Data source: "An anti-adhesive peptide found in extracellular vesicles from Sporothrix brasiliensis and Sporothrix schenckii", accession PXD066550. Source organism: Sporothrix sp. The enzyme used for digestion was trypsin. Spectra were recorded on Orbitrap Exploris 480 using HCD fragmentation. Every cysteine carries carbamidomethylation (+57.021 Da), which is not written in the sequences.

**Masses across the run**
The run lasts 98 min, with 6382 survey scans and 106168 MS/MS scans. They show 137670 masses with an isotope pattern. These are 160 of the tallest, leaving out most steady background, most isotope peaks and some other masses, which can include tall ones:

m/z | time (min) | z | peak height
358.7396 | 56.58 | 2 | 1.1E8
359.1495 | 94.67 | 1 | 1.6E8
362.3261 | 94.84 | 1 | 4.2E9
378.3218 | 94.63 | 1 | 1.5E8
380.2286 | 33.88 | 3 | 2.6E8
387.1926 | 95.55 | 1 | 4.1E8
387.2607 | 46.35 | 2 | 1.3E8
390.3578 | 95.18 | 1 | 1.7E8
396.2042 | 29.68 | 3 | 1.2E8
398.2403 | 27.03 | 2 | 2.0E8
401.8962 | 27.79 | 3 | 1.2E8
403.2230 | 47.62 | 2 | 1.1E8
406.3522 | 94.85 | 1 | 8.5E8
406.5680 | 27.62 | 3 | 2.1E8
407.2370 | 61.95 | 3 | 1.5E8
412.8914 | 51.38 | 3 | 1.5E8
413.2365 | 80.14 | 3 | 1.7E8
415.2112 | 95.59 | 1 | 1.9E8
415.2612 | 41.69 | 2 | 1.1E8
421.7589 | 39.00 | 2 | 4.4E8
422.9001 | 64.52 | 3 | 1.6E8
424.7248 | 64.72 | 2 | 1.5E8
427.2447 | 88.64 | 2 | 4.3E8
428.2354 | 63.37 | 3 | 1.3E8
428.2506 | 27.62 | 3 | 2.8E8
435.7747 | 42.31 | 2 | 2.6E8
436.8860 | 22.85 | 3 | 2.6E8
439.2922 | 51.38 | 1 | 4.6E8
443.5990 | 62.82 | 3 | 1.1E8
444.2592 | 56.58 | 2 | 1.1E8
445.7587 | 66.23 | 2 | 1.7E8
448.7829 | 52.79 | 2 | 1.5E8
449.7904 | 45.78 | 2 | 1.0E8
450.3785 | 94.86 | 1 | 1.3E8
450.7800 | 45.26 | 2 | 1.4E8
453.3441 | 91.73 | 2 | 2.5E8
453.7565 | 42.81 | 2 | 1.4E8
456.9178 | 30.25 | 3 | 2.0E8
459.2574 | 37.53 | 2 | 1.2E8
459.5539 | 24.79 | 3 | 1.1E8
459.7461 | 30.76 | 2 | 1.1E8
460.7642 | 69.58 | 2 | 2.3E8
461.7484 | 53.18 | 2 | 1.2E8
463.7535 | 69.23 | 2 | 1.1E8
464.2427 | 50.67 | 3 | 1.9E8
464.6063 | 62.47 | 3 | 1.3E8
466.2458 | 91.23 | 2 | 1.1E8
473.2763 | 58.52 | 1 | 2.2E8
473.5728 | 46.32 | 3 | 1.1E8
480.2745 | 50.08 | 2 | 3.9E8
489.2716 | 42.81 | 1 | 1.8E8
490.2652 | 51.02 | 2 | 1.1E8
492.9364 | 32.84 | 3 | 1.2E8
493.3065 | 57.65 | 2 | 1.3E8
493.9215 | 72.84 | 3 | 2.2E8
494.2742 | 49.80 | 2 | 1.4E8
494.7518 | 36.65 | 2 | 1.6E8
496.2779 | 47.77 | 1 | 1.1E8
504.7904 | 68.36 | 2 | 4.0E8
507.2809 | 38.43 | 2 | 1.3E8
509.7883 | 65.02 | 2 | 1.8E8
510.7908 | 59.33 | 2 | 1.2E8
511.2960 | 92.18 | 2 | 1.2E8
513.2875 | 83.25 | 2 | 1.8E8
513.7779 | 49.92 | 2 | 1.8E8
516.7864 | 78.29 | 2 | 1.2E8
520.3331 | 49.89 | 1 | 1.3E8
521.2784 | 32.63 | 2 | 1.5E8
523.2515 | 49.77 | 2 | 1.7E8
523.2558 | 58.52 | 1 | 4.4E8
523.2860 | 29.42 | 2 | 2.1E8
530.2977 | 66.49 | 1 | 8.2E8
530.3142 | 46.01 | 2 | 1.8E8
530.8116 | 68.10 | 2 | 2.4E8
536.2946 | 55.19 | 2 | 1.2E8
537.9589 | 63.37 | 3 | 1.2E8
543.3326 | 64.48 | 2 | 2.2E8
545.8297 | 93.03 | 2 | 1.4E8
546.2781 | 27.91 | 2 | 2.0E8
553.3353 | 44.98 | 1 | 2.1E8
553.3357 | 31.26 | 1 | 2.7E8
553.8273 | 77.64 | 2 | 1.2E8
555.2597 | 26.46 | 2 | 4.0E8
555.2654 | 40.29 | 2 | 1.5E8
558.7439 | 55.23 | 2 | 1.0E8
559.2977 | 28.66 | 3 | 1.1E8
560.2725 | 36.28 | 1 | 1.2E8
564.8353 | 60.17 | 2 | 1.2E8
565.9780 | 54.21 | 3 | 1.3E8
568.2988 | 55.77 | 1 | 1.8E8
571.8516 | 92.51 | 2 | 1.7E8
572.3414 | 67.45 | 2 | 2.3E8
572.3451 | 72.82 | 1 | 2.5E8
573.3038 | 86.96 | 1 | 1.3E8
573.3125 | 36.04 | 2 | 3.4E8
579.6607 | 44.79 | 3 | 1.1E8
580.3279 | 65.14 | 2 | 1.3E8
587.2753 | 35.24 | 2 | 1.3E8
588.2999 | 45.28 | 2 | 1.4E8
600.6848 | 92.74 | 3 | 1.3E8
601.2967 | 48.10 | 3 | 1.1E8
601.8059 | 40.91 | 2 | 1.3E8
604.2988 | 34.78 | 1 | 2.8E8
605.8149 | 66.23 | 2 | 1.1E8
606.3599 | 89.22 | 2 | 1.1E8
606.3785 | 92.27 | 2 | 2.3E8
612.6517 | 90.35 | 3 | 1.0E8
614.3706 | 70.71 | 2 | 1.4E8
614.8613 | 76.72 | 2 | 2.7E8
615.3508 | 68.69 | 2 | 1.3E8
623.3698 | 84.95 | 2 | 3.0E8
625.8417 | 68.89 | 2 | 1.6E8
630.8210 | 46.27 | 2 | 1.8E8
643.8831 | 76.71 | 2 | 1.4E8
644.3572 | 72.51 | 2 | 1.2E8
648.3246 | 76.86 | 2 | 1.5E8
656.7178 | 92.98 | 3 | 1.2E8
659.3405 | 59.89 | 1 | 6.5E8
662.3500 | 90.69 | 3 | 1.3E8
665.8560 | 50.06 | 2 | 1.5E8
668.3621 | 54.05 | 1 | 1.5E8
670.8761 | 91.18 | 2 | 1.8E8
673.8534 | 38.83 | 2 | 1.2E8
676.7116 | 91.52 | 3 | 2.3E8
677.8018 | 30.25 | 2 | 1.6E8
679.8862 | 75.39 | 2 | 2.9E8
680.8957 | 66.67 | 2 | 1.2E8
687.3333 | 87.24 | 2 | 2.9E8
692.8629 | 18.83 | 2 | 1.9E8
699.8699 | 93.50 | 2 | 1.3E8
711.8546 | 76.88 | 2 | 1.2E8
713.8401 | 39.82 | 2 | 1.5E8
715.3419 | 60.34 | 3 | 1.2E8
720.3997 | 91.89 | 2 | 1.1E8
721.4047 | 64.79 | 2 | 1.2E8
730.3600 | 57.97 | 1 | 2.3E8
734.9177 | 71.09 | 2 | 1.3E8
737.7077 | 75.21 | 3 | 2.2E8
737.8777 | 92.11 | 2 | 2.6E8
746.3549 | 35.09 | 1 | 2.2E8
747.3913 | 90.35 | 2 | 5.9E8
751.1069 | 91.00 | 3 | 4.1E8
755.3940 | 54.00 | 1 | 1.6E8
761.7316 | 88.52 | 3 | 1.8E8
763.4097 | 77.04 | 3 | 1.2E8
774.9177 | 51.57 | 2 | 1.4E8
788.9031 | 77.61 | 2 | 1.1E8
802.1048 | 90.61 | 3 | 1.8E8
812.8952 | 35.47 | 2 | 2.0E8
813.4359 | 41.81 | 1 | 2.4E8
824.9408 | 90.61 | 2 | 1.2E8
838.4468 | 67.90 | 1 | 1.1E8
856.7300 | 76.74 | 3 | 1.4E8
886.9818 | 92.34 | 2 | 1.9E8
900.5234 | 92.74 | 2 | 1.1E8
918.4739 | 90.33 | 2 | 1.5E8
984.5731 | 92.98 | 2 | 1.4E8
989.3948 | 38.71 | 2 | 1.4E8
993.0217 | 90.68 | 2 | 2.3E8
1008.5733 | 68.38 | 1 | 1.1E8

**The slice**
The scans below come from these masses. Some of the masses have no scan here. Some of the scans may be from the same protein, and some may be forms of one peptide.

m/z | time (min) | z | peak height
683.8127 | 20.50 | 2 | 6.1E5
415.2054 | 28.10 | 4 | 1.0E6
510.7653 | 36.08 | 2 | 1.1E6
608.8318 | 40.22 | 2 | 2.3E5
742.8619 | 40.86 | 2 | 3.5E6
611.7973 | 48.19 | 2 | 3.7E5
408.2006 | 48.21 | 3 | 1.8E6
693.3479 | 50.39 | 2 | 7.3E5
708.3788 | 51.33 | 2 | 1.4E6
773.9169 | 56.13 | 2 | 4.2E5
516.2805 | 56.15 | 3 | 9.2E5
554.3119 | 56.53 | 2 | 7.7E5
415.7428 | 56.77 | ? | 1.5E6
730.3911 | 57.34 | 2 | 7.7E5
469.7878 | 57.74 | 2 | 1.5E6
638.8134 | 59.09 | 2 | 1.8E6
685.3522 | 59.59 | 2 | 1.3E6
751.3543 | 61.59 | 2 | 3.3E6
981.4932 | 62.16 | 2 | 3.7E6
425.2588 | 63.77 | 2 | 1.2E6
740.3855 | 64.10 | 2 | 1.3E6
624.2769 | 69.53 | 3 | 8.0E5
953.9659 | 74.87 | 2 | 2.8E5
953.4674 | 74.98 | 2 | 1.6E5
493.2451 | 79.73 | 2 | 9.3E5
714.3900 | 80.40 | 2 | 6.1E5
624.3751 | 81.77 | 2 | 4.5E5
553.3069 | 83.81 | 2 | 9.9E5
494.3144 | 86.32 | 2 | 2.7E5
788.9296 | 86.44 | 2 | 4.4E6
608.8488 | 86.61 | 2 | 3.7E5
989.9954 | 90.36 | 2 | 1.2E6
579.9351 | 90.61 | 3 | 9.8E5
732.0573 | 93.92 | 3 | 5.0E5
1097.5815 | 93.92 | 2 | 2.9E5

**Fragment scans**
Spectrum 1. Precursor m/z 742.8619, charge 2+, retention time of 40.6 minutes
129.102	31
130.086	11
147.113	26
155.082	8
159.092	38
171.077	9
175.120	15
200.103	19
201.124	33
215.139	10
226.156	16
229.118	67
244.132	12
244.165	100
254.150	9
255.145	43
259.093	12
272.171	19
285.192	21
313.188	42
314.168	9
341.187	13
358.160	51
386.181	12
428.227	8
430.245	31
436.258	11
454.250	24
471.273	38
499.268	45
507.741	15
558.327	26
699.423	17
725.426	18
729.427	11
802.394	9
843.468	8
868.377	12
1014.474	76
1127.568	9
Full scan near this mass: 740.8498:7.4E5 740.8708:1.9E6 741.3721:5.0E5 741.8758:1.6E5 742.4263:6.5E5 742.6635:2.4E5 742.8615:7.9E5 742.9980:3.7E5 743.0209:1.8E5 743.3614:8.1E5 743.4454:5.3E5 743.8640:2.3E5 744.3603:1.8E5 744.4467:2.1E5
Match: VEELPDDEPTNVK
How sure: 99%
Interpreted peaks: y1-H2O+ (129.102), y1-NH3+ (130.086), y1+ (147.113), a2+ (201.124), b2+ (229.118), b3+ (358.160), y9++ (507.741), y5+ (558.327), y7+ (802.394), y9+ (1014.474), y10+ (1127.568)

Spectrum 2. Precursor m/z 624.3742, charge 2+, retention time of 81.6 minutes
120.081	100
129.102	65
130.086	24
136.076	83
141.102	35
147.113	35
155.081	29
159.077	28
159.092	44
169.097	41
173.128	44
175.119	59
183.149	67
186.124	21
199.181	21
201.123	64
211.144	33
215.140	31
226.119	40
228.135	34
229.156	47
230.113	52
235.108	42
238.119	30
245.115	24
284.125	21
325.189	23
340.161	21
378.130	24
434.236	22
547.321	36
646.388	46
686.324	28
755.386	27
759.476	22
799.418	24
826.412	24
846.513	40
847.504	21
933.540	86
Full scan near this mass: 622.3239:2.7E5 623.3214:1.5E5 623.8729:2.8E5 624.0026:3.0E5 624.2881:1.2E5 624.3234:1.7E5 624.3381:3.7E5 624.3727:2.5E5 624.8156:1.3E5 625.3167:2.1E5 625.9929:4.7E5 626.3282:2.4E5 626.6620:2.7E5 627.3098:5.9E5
Match: LSISSLVITSAR isolated at M+1
How sure: 99%
Interpreted peaks: a2+ (173.128), y1+ (175.119), b2+ (201.123), y4+ (434.236), y5+ (547.321), y6+ (646.388), y7+ (759.476), y8+ (846.513), y9+ (933.540)

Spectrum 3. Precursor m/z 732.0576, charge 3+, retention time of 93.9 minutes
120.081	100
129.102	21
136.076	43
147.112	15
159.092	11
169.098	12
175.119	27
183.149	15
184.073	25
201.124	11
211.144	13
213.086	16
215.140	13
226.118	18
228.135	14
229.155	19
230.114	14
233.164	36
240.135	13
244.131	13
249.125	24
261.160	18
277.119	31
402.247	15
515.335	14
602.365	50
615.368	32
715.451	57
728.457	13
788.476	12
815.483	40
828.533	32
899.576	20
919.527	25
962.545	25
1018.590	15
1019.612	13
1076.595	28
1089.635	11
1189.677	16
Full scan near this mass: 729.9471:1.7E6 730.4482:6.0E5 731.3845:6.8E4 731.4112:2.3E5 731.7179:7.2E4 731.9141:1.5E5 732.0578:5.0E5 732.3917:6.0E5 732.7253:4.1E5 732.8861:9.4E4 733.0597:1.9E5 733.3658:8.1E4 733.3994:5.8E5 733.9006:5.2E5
Match: FLGNSAASLM(+15.99)EGTAILSLLNR
How sure: 90%
Interpreted peaks: imm(F) (120.081), y1+ (175.119), int SAA (230.114), a2+ (233.164), b2+ (261.160), y3+ (402.247), y4+ (515.335), y5+ (602.365), y6+ (715.451), y7+ (828.533), y8+ (899.576)

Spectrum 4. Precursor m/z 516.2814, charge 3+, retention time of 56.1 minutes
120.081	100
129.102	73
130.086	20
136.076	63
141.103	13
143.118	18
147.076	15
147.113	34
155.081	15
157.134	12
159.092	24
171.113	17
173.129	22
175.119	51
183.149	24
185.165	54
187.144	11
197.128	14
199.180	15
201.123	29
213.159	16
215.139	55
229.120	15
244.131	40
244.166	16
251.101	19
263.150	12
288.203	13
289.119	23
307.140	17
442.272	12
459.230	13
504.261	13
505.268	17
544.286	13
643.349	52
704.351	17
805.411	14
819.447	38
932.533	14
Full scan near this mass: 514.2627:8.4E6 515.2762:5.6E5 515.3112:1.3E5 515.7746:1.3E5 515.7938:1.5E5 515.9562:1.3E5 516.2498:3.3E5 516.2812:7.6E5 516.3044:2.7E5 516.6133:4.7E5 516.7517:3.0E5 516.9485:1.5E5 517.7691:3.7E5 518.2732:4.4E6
Match: KGTWAVVTGASDGLGK
How sure: 90%
Interpreted peaks: y1-H2O+ (129.102), y1-NH3+ (130.086), y1+ (147.113), imm(W) (159.092), b5+ (544.286), b6+ (643.349), y8+ (704.351), y9+ (805.411)

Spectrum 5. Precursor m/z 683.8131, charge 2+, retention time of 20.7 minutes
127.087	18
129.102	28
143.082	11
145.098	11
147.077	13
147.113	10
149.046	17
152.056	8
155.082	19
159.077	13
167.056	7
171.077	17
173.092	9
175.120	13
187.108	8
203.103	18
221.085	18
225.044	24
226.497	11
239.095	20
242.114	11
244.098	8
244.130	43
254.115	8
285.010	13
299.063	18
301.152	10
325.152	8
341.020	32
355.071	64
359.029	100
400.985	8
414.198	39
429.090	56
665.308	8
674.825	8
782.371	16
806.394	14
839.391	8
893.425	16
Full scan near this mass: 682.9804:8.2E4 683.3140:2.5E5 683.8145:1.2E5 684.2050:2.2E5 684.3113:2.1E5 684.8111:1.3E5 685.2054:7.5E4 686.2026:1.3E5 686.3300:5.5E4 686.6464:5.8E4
Match: ATGGDGTGAEDLSSK isolated at M+1
How sure: 60%
Interpreted peaks: y1-H2O+ (129.102), a2+ (145.098), y1+ (147.113), b2-H2O+ (155.082), b2+ (173.092), y8+ (806.394)

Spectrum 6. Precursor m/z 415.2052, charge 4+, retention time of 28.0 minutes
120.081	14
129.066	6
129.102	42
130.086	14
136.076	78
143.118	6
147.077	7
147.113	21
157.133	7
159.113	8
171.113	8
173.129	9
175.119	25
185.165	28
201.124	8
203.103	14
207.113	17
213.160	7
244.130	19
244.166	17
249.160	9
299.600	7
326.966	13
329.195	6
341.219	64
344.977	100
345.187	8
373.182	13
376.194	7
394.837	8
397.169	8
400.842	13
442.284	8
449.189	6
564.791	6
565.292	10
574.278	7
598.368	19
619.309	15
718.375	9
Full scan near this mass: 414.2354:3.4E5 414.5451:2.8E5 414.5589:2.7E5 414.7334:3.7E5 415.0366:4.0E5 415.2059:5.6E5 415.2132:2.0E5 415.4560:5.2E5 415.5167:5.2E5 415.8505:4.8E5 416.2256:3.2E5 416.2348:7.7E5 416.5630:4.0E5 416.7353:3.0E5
Match: AYYISEQTSHHPPK
How sure: 75%
Interpreted peaks: y1-H2O+ (129.102), y1-NH3+ (130.086), imm(Y) (136.076), y1+ (147.113), y3++ (171.113), a2+ (207.113), y2+ (244.166), y3+ (341.219), y10++ (574.278)

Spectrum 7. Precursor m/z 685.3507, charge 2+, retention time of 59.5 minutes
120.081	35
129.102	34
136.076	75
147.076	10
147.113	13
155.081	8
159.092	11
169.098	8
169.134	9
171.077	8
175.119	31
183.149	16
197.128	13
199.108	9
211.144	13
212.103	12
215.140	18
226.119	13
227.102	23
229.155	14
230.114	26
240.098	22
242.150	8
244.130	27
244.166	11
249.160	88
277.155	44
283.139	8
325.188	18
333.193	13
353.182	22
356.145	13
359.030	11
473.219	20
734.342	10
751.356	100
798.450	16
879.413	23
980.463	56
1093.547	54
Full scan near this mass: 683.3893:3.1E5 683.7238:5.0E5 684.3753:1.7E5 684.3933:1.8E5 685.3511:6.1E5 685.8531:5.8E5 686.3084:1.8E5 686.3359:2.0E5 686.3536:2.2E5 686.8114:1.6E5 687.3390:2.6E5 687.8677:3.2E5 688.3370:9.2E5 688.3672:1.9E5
Match: YILTQPNMYAR
How sure: 99%
Interpreted peaks: imm(Y) (136.076), y1+ (175.119), int LT-H2O (197.128), int PN (212.103), int LT (215.140), int QP (226.119), int TQ (230.114), a2+ (249.160), b2+ (277.155), y6+ (751.356), y7+ (879.413), y8+ (980.463), y9+ (1093.547)

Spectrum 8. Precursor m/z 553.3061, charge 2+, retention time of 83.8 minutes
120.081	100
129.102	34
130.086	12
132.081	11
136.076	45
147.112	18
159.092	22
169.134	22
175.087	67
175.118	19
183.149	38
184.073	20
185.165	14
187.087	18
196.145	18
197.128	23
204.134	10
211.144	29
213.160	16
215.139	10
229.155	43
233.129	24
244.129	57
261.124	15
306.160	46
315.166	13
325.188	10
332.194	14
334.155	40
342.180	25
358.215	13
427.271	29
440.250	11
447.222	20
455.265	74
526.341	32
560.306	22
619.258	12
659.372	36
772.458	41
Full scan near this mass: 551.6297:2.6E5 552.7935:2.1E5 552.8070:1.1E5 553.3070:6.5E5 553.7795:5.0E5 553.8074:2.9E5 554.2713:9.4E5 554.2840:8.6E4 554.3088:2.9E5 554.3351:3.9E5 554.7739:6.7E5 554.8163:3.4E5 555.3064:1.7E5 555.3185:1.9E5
Match: FWIVLDQGK
How sure: 99%
Interpreted peaks: imm(F) (120.081), y1-H2O+ (129.102), y1-NH3+ (130.086), y1+ (147.112), imm(W) (159.092), y2+ (204.134), a2+ (306.160), y3-NH3+ (315.166), y3+ (332.194), b2+ (334.155), y4+ (447.222), y5+ (560.306), y6+ (659.372), y7+ (772.458)

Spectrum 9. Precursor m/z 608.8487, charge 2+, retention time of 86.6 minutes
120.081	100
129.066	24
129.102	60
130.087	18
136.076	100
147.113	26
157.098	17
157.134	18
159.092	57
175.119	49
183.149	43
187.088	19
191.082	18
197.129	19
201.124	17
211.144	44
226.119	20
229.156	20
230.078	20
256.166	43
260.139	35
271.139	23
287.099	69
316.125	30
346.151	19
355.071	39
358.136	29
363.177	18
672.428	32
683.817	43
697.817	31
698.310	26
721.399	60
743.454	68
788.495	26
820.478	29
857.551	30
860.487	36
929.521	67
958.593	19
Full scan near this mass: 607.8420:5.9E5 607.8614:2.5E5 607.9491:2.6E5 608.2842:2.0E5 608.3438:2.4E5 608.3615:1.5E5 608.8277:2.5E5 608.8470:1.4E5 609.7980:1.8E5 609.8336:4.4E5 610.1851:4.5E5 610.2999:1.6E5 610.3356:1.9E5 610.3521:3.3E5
Match: (+43.01)-SQGLALSLGSLK
How sure: 40%
Interpreted peaks: y1-H2O+ (129.102), y1-NH3+ (130.087), y1+ (147.113), b3+ (316.125), y8+ (788.495), y10+ (958.593)

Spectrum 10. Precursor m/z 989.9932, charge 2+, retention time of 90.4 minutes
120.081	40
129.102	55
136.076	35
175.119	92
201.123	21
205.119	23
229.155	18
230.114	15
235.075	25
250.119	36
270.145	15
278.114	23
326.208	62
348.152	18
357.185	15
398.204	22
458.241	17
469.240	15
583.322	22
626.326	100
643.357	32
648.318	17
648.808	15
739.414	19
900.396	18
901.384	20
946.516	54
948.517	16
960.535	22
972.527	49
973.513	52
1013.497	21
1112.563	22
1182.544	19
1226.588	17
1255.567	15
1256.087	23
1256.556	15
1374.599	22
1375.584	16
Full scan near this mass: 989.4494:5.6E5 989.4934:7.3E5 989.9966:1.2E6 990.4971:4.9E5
Match: ALKENDNDIVNSIM(+15.99)SLSV isolated at M+1
How sure: 75%
Interpreted peaks: y2+ (205.119), b12-H2O++ (648.318), b12-NH3++ (648.808), b8+ (900.396), b9+ (1013.497), b10+ (1112.563), b11+ (1226.588)

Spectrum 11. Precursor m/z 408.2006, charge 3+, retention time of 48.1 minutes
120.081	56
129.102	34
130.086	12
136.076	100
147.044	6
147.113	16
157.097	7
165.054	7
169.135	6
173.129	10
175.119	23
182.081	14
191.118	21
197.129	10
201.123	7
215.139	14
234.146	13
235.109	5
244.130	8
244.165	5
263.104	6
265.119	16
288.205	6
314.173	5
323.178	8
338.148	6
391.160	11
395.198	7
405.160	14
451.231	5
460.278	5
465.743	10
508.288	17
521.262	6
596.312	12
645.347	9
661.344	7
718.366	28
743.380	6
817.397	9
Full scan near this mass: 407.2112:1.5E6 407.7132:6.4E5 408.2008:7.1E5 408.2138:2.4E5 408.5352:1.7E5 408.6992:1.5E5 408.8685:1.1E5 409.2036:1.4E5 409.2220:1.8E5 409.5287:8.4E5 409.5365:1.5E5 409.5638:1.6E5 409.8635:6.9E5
Match: YELGDHSFVR
How sure: 99%
Interpreted peaks: imm(F) (120.081), imm(Y) (136.076), y1+ (175.119), int SF (235.109), a2+ (265.119), y5-H2O++ (314.173), y5++ (323.178), y8++ (465.743), y4+ (508.288), y9-H2O++ (521.262), y5+ (645.347), y7+ (817.397)

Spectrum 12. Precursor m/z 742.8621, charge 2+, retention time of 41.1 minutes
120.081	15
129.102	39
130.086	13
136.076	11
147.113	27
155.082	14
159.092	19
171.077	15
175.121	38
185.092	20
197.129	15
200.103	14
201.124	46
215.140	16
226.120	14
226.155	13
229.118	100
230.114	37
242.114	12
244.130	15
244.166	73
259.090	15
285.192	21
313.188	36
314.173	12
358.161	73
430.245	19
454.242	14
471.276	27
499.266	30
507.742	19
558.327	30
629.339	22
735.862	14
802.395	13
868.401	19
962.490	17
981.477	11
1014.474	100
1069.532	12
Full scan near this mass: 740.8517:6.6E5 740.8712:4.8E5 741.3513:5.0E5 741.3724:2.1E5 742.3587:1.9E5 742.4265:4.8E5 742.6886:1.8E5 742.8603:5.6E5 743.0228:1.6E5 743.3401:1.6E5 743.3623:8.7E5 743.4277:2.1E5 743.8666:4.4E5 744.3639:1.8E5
Same precursor as scan 1. The peaks in common include scan 1's b2+, b3+, y1+, y5+, y7+, y9+ and y9++.
Match: VEELPDDEPTNVK
How sure: 99%
Interpreted peaks: y1-H2O+ (129.102), y1-NH3+ (130.086), y1+ (147.113), a2+ (201.124), b2+ (229.118), b3+ (358.161), y9++ (507.742), y5+ (558.327), y7+ (802.395), y9+ (1014.474)

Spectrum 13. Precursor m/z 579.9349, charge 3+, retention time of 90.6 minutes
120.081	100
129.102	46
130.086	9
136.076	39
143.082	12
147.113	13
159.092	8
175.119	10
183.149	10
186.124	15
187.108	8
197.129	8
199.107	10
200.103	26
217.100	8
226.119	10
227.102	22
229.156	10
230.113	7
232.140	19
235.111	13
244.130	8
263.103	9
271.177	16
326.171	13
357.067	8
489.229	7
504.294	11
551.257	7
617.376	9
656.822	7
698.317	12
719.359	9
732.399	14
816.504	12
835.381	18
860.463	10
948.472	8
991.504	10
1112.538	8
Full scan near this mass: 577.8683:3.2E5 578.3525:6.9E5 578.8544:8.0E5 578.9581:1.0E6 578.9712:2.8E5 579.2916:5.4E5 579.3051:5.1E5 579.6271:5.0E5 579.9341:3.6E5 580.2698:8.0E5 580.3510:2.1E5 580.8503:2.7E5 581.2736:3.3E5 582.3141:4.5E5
Match: FDYSSFMQDLSGGRK
How sure: 99%
Interpreted peaks: imm(F) (120.081), y1-H2O+ (129.102), y1-NH3+ (130.086), imm(Y) (136.076), y1+ (147.113), a2+ (235.111), b2+ (263.103), y5+ (504.294), y6+ (617.376), y12++ (656.822), y7+ (732.399), y8+ (860.463), y9+ (991.504)

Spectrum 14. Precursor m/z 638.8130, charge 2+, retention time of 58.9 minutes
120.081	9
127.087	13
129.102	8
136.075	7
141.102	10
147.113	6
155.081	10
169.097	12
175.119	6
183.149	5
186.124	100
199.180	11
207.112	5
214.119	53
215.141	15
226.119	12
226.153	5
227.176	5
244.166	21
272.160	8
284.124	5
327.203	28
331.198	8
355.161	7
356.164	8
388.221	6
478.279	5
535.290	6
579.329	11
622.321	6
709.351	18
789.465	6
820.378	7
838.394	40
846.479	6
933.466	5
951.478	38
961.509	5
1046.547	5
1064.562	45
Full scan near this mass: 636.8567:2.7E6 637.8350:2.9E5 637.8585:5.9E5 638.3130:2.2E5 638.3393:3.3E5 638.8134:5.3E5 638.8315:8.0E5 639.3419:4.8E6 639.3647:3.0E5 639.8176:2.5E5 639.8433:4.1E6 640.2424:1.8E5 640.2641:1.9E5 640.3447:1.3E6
Match: EGEDGPITGFVR
How sure: 90%
Interpreted peaks: imm(F) (120.081), y1+ (175.119), y4+ (478.279), y5+ (579.329), y7+ (789.465), y8+ (846.479), y9+ (961.509)

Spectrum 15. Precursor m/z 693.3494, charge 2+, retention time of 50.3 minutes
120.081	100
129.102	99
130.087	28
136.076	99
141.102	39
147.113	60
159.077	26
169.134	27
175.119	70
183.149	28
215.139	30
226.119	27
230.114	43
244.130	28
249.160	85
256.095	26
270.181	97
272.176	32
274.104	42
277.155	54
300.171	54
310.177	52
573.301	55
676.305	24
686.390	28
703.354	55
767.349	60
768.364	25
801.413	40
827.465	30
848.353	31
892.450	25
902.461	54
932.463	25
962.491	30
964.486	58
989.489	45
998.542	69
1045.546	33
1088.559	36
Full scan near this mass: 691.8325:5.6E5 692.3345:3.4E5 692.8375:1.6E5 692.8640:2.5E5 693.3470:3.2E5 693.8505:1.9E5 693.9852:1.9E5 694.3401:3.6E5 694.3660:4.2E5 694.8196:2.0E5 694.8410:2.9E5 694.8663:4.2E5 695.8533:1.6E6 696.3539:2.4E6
Compared with scan 7, this peptide measures about 16.00 Da heavier. The peaks in common include that scan's b2+ and y1+. Shifted by that mass: scan 7's y6+ to 767.349.
Match: YILTQPNM(+15.99)YAR
How sure: 90%
Interpreted peaks: imm(Y) (136.076), y1+ (175.119), a2+ (249.160), b2+ (277.155), y6-CH4SO+ (703.354), y6+ (767.349), y8-CH4SO+ (932.463), y9-CH4SO+ (1045.546)

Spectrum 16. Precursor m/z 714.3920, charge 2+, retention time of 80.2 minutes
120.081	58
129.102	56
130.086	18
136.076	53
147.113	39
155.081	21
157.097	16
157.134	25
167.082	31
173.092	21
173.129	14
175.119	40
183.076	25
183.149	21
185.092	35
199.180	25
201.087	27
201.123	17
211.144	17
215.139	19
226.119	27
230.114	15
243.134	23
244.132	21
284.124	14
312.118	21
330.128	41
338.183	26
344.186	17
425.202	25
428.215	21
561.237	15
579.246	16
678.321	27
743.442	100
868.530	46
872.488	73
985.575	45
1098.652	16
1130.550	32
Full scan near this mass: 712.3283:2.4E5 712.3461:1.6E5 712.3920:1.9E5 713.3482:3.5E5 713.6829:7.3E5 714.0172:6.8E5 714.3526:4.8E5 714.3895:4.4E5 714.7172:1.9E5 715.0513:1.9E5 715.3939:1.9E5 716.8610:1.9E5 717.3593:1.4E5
Match: EAELIEPLLSSAR
How sure: 99%
Interpreted peaks: a2+ (173.092), y1+ (175.119), b2-H2O+ (183.076), b2+ (201.087), b3-H2O+ (312.118), b3+ (330.128), b4-H2O+ (425.202), y7+ (743.442), y8+ (872.488), y9+ (985.575), y10+ (1098.652)

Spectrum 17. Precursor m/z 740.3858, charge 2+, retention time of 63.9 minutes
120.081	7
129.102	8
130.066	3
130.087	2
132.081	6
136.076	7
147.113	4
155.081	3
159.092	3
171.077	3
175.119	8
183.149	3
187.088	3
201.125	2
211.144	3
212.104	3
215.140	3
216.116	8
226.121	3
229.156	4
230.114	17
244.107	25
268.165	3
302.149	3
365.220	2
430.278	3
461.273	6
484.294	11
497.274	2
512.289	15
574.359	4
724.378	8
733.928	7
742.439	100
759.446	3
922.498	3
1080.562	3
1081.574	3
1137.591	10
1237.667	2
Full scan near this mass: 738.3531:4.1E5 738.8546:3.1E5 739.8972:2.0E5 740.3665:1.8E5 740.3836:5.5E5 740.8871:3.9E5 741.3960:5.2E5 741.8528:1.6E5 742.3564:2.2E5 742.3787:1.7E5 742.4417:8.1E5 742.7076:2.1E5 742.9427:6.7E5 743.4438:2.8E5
Match: GWVGGTYNAIGGTVK
How sure: 99%
Interpreted peaks: y1-H2O+ (129.102), y1-NH3+ (130.087), imm(Y) (136.076), y1+ (147.113), imm(W) (159.092), a2+ (216.116), y2-NH3+ (229.156), b2+ (244.107), y5+ (461.273), y6+ (574.359), y8+ (759.446), y9+ (922.498), y11+ (1080.562), y11+ isotope (1081.574), y12+ (1137.591)

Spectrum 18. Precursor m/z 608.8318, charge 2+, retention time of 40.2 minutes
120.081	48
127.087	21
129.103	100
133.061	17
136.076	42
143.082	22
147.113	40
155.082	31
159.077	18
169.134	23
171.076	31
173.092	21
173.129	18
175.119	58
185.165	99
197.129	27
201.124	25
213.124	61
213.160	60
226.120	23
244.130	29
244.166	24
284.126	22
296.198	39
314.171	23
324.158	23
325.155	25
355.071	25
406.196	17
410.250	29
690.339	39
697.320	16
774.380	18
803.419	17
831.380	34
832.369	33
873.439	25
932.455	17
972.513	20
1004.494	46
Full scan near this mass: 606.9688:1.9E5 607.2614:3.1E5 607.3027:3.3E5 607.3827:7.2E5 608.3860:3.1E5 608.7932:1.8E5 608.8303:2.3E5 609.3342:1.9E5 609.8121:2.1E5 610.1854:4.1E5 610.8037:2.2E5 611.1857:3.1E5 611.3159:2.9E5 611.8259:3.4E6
Match: LVSNLANVGDSK
How sure: 90%
Interpreted peaks: y1-H2O+ (129.103), y1+ (147.113), a2+ (185.165), b2+ (213.160), y4+ (406.196), y7+ (690.339), y8+ (803.419), y10+ (1004.494)

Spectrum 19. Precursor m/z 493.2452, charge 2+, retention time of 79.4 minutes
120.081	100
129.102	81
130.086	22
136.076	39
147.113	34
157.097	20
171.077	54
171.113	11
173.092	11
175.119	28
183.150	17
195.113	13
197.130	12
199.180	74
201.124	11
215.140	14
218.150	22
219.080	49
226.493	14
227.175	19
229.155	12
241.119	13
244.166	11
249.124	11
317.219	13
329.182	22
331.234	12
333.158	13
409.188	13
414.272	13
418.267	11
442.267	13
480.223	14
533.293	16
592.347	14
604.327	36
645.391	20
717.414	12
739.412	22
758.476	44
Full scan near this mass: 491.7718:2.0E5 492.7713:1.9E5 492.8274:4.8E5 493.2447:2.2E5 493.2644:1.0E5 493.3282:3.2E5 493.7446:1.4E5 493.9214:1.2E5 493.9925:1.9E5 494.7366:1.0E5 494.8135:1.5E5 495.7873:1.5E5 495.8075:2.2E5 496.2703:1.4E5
Match: DMFFNALK
How sure: 75%
Interpreted peaks: imm(F) (120.081), y1-H2O+ (129.102), y1-NH3+ (130.086), y1+ (147.113), a2+ (219.080), y3+ (331.234), int FNA (333.158), int FFN (409.188), int FFNA (480.223), y5+ (592.347), y6+ (739.412)

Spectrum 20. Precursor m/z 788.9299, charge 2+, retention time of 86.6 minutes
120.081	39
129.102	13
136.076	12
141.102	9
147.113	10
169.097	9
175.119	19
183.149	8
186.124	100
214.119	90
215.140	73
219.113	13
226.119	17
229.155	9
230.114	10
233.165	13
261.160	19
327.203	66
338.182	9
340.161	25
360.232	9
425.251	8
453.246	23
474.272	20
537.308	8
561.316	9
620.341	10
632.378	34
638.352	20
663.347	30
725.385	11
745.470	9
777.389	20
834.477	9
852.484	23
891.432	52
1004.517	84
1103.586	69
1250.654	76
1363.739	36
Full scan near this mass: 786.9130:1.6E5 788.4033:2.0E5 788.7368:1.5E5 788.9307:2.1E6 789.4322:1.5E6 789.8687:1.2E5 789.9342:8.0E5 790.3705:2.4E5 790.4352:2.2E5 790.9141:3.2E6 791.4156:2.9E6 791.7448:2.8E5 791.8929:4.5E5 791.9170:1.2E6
Match: NVLFVINNPEVYR
How sure: 99%
Interpreted peaks: imm(F) (120.081), imm(Y) (136.076), y1+ (175.119), a2+ (186.124), b2+ (214.119), int LF-CO (233.165), int LF (261.160), b3+ (327.203), y2+ (338.182), b4+ (474.272), y5+ (663.347), y6+ (777.389), y7+ (891.432), y8+ (1004.517), y9+ (1103.586), y10+ (1250.654), y11+ (1363.739)

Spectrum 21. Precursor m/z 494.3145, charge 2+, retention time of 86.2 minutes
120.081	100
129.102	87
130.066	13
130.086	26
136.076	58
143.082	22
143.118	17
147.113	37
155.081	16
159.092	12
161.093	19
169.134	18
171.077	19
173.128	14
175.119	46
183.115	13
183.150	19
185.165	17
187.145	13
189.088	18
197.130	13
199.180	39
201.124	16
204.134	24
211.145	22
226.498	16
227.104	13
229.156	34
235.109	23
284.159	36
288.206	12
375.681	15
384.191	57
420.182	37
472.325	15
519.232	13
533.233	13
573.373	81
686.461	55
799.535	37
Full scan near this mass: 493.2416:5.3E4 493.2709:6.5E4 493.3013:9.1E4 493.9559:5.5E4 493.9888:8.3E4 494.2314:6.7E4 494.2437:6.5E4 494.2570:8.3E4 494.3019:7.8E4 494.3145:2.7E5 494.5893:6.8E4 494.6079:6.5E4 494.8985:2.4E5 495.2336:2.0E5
Match: STLITALLR
How sure: 98%
Interpreted peaks: a2+ (161.093), b2-H2O+ (171.077), y1+ (175.119), b2+ (189.088), b3-H2O+ (284.159), y2+ (288.206), y4+ (472.325), y5+ (573.373), y6+ (686.461), y7+ (799.535)

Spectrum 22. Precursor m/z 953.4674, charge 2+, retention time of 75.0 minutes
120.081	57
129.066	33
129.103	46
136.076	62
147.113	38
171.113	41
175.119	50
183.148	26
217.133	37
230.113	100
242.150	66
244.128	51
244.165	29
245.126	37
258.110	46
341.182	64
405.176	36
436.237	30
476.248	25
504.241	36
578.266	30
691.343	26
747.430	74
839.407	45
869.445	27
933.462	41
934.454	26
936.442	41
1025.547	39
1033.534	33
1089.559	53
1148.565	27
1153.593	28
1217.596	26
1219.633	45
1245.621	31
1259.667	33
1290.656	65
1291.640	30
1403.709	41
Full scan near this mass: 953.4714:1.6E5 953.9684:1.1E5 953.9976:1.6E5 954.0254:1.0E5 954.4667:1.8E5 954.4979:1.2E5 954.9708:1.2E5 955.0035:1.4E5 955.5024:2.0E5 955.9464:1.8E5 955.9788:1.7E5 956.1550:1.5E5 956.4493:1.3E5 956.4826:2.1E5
Match: IDPFSEQGVNQLAQM(+15.99)GR
How sure: 90%
Interpreted peaks: imm(F) (120.081), y1+ (175.119), y5+ (578.266), y6+ (691.343), y15++ (839.407), y8+ (933.462), y10-CH4SO+ (1025.547), y10+ (1089.559), y11+ (1217.596)

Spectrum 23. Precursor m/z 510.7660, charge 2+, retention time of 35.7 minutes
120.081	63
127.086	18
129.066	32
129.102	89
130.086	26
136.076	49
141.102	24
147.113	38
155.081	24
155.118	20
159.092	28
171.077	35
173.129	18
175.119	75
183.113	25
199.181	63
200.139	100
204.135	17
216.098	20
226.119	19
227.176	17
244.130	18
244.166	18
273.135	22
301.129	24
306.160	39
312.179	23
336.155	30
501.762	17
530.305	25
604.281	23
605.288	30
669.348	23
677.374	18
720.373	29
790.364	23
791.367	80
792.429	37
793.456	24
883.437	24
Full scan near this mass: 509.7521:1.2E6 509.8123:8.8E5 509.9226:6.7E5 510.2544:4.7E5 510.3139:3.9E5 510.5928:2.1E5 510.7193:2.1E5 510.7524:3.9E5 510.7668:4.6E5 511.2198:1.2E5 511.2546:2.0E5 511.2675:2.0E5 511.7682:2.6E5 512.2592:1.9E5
Match: QNTFNLQR
How sure: 70%
Interpreted peaks: imm(F) (120.081), y1+ (175.119), p-H2O++ (501.762), y4+ (530.305), y5+ (677.374)

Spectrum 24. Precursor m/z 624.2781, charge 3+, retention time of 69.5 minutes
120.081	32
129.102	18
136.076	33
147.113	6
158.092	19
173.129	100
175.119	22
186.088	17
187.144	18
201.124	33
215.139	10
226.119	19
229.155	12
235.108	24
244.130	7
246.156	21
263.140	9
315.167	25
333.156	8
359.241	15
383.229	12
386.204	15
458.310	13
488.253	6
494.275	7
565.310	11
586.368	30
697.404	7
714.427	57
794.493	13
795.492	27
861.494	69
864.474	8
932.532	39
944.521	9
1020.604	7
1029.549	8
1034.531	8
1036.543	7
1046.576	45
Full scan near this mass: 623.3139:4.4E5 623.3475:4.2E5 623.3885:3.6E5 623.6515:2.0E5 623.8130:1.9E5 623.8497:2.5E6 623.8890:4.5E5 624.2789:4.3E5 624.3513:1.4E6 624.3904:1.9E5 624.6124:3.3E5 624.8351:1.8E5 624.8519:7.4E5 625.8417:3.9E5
Match: DFEEESKDYYAYVGR
How sure: 60%
Interpreted peaks: imm(F) (120.081), imm(Y) (136.076), y1-NH3+ (158.092), y1+ (175.119), a2+ (235.108), y4+ (494.275), y5+ (565.310)

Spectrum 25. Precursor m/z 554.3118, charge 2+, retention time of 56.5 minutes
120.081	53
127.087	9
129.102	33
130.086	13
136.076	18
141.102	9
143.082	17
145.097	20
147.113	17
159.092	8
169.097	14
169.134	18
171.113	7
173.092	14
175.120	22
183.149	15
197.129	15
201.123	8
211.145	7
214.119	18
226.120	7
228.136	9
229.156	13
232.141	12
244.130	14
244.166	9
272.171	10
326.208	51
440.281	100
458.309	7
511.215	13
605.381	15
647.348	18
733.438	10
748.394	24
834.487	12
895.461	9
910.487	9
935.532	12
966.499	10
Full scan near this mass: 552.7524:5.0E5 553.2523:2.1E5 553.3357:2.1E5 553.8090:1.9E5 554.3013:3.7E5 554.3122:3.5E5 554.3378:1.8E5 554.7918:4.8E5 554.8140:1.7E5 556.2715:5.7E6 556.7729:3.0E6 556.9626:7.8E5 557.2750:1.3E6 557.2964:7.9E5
Match: TATTQFLIGR
How sure: 99%
Interpreted peaks: imm(F) (120.081), a2+ (145.097), b2+ (173.092), y1+ (175.120), y2+ (232.141), y4+ (458.309), y5+ (605.381), y6+ (733.438), y7+ (834.487), y8+ (935.532)

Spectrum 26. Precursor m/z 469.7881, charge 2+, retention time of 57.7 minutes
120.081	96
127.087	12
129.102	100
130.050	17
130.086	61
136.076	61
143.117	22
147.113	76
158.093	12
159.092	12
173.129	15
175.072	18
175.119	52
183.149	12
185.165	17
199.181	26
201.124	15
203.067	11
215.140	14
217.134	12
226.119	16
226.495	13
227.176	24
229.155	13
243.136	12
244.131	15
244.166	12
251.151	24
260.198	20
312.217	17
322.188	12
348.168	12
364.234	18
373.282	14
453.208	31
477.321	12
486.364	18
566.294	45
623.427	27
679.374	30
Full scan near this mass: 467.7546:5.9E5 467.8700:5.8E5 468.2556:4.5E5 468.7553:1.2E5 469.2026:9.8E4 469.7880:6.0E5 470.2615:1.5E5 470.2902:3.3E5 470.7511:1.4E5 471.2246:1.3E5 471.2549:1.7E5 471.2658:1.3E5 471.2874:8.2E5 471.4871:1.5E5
Match: DSLHLLLK
How sure: 99%
Interpreted peaks: y1-H2O+ (129.102), y1-NH3+ (130.086), y1+ (147.113), a2+ (175.072), b2+ (203.067), y2+ (260.198), y5++ (312.217), int LHL (364.234), y3+ (373.282), b4+ (453.208), int LHLL (477.321), y4+ (486.364), b5+ (566.294), y5+ (623.427), b6+ (679.374)

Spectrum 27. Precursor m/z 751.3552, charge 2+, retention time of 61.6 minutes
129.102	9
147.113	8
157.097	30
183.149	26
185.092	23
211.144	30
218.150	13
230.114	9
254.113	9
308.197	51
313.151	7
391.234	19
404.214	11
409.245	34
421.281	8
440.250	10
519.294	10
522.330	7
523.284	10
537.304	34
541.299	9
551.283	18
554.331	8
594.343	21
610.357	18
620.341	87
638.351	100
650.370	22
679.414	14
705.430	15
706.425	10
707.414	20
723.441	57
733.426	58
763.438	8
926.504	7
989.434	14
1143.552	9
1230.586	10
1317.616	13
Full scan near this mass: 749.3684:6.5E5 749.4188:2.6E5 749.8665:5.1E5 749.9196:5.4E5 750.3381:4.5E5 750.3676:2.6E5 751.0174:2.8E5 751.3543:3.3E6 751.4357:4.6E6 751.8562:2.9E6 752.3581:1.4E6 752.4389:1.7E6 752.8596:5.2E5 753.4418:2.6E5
Match: SPSSGCYIVFGEAK
How sure: 99%
Interpreted peaks: y1-H2O+ (129.102), y1+ (147.113), a2+ (157.097), b2+ (185.092), y2+ (218.150), b3-H2O+ (254.113), y4+ (404.214), y5+ (551.283), y7+ (763.438), y8+ (926.504), y10+ (1143.552), y11+ (1230.586), y12+ (1317.616)

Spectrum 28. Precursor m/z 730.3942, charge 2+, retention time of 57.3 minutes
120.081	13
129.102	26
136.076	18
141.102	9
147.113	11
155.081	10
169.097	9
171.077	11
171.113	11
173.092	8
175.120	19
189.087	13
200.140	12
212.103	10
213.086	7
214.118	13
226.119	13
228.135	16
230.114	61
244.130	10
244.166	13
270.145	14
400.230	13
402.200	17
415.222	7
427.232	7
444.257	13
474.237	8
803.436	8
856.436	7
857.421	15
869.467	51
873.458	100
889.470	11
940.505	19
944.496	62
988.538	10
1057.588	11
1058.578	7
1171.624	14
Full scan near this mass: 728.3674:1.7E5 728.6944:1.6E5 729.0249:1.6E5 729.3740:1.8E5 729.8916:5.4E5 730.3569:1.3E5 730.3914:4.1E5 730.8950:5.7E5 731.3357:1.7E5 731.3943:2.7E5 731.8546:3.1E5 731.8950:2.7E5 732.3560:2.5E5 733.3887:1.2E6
Match: TSVNIAPNAFPATR isolated at M+1
How sure: 99%
Interpreted peaks: imm(F) (120.081), int AP-CO (141.102), int AT-H2O (155.081), int AP (169.097), b2-H2O+ (171.077), int AT (173.092), y1+ (175.120), b2+ (189.087), int NI-CO (200.140), int PN (212.103), int VN (214.118), int NI (228.135), b3-H2O+ (270.145), b4+ (402.200), y4-NH3+ (427.232), y4+ (444.257), y8-NH3+ (856.436), y8+ (873.458), y9+ (944.496), y10+ (1057.588), y11+ (1171.624)

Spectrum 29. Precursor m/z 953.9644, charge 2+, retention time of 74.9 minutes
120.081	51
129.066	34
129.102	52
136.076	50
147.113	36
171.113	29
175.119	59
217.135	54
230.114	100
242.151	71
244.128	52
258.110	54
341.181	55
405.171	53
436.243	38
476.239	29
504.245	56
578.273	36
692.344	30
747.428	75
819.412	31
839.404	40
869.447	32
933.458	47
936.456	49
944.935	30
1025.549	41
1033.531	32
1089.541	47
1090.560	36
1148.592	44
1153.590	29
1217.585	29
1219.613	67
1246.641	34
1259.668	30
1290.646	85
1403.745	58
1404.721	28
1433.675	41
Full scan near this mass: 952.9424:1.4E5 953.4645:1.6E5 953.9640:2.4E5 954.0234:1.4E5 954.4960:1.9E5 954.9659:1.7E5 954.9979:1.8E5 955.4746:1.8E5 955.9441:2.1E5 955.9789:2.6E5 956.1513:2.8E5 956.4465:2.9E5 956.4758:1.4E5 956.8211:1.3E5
Match: IDPFSEQGVNQLAQM(+15.99)GR isolated at M+1
How sure: 99%
Interpreted peaks: imm(F) (120.081), y1+ (175.119), y5+ (578.273), y7+ (819.412), y15++ (839.404), y8+ (933.458), p-NH3++ (944.935), y10-CH4SO+ (1025.549), y10+ (1089.541), y11+ (1217.585), y13+ (1433.675)

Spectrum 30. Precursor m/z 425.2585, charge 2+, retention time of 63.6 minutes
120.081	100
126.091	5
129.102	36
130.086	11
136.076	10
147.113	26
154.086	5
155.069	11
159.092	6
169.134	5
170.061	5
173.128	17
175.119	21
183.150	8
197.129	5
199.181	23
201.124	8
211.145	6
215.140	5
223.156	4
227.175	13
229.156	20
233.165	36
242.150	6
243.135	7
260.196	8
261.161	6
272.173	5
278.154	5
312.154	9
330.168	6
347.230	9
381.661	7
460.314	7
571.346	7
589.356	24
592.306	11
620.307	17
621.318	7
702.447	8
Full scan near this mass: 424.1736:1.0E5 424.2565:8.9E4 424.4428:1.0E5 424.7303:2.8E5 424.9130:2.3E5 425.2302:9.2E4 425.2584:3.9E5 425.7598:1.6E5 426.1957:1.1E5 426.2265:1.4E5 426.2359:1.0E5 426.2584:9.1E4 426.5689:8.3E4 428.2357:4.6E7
Match: FIELSIK
How sure: 99%
Interpreted peaks: imm(F) (120.081), y1-H2O+ (129.102), y1-NH3+ (130.086), y1+ (147.113), int LS-CO (173.128), int LS (201.124), int IE-CO (215.140), a2+ (233.165), int IE (243.135), y2+ (260.196), b2+ (261.161), int ELS-H2O (312.154), int ELS (330.168), y3+ (347.230), y4+ (460.314), y5-H2O+ (571.346), y5+ (589.356), y6+ (702.447)

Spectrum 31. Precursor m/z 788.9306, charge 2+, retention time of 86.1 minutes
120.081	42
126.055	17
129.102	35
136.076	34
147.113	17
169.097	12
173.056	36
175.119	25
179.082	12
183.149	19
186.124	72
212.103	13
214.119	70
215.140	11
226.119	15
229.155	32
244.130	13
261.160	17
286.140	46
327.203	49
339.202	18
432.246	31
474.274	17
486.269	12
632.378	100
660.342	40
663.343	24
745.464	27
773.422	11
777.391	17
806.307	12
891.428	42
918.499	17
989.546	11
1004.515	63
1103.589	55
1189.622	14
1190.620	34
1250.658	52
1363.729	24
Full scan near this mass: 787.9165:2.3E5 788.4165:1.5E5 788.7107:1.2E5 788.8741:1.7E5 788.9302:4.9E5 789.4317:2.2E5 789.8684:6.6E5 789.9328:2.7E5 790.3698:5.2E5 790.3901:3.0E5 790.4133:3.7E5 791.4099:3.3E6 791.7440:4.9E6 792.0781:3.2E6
Same precursor as scan 20. Recurring here: that scan's y1+, y5+, y6+, y7+, y8+, y9+, y10+ and y11+.
Match: NVLFVINNPEVYR
How sure: 99%
Interpreted peaks: imm(F) (120.081), imm(Y) (136.076), y1+ (175.119), a2+ (186.124), int NP (212.103), b2+ (214.119), int LF (261.160), b3+ (327.203), b4+ (474.274), y5+ (663.343), y6+ (777.391), y7+ (891.428), y8+ (1004.515), y9+ (1103.589), y10+ (1250.658), y11+ (1363.729)

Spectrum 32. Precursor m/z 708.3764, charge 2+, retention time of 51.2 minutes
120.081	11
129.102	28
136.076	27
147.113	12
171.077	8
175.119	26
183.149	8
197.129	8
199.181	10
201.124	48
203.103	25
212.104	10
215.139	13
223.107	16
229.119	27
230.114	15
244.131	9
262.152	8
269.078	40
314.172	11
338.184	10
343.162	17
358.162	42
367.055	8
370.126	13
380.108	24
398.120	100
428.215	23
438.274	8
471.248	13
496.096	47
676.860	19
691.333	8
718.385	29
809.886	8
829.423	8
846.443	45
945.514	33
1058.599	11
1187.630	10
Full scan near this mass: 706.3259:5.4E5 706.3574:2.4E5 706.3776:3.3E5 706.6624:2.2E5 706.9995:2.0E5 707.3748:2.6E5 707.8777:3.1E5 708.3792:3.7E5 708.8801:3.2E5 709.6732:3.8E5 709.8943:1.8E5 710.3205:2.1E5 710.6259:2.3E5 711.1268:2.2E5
Match: DIELVQTQAGVSR
How sure: 99%
Interpreted peaks: y1+ (175.119), a2+ (201.124), b2+ (229.119), int GVS (244.131), y2+ (262.152), b3+ (358.162), b4+ (471.248), y7+ (718.385), y8-NH3+ (829.423), y8+ (846.443), y9+ (945.514), y10+ (1058.599), y11+ (1187.630)

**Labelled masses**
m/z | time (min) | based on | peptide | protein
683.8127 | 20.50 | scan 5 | ATGGDGTGAEDLSSK isolated at M+1 (uncertain) | SEC26, if the peptide is right
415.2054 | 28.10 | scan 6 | AYYISEQTSHHPPK (uncertain) | OSH6, if the peptide is right
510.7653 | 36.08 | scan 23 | QNTFNLQR (uncertain) | ADP-ribosylation factor GTPase-activating protein (A0ABP0B785), if the peptide is right
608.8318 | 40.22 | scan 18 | LVSNLANVGDSK | MET15
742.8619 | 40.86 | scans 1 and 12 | VEELPDDEPTNVK | a variant or close relative of EGD2
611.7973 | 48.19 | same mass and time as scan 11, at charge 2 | YELGDHSFVR | OSH6
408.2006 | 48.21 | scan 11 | YELGDHSFVR | OSH6
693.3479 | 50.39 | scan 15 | YILTQPNM(+15.99)YAR | OSH6
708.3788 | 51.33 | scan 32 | DIELVQTQAGVSR | EGD2
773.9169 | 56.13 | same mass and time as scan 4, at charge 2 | KGTWAVVTGASDGLGK | Very-long-chain 3-oxoacyl-CoA reductase (A0ABP0CB95)
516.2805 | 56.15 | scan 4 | KGTWAVVTGASDGLGK | Very-long-chain 3-oxoacyl-CoA reductase (A0ABP0CB95)
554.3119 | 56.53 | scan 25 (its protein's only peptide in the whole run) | TATTQFLIGR | Transcriptional coactivator HFI1/ADA1 (A0ABP0DVQ7) (rests on one peptide)
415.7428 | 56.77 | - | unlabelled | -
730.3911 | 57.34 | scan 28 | TSVNIAPNAFPATR isolated at M+1 | ADP-ribosylation factor GTPase-activating protein (A0ABP0B785)
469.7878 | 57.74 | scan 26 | DSLHLLLK | RET3
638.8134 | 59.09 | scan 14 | EGEDGPITGFVR | a variant or close relative of SEC26
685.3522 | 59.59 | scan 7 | YILTQPNMYAR | OSH6
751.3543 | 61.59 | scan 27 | SPSSGCYIVFGEAK | EGD2
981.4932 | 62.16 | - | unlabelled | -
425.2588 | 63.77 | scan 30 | FIELSIK | SEC26
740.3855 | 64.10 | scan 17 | GWVGGTYNAIGGTVK | OSH6
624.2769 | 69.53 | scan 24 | DFEEESKDYYAYVGR (uncertain) | ADP-ribosylation factor GTPase-activating protein (A0ABP0B785), if the peptide is right
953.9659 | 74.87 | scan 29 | IDPFSEQGVNQLAQM(+15.99)GR isolated at M+1 | RET3
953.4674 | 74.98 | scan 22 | IDPFSEQGVNQLAQM(+15.99)GR | RET3
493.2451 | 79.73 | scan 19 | DMFFNALK (uncertain) | a variant or close relative of OSH6, if the peptide is right
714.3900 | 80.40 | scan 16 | EAELIEPLLSSAR | SEC26
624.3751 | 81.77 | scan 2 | LSISSLVITSAR isolated at M+1 | ADP-ribosylation factor GTPase-activating protein (A0ABP0B785)
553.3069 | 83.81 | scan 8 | FWIVLDQGK | ADP-ribosylation factor GTPase-activating protein (A0ABP0B785)
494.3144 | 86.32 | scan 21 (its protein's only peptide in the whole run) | STLITALLR | ABC transporter (A0ABP0B534) (rests on one peptide)
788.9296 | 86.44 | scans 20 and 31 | NVLFVINNPEVYR | EGD2
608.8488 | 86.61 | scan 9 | (+43.01)-SQGLALSLGSLK (only a guess) | SEC26, if the peptide is right
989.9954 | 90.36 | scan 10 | ALKENDNDIVNSIM(+15.99)SLSV isolated at M+1 (uncertain) | EGD2, if the peptide is right
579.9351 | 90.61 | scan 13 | FDYSSFMQDLSGGRK | ADP-ribosylation factor GTPase-activating protein (A0ABP0B785)
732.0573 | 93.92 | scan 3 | FLGNSAASLM(+15.99)EGTAILSLLNR | OSH6
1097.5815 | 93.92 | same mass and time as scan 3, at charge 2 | FLGNSAASLM(+15.99)EGTAILSLLNR | OSH6

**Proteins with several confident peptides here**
- Scans 1, 12, 20, 27, 31 and 32: 4 peptides of Nascent polypeptide-associated complex subunit alpha (EGD2, A0ABP0E6A5, Sporothrix epigloea) or of its close relatives. Scan 10 may belong here too.
- Scans 2, 8, 13 and 28: 4 peptides of ADP-ribosylation factor GTPase-activating protein (SEUCBS140593_002534, A0ABP0B785, Sporothrix eucalyptigena). These scans cover residues 21-32, 35-48, 521-535 and 759-767 of its 1254 residues. Scans 23 and 24 may belong here too.
- Scans 3, 7, 11, 15 and 17: 4 peptides of Oxysterol-binding protein OBPa (OSH6, A0ABP0D5V1, Sporothrix epigloea). These scans cover residues 180-200, 209-219, 228-237 and 253-267 of its 526 residues. Scans 6 and 19 may belong here too.
- Scans 14, 16 and 30: 3 peptides of Coatomer subunit beta (SEC26, A0ABP0DVX7, Sporothrix epigloea) or of its close relatives. Scans 5 and 9 may belong here too.
- Scans 22, 26 and 29: 2 peptides of Coatomer subunit zeta (RET3, A0ABP0DFR7, Sporothrix epigloea). These scans cover residues 110-117 and 170-186 of its 197 residues.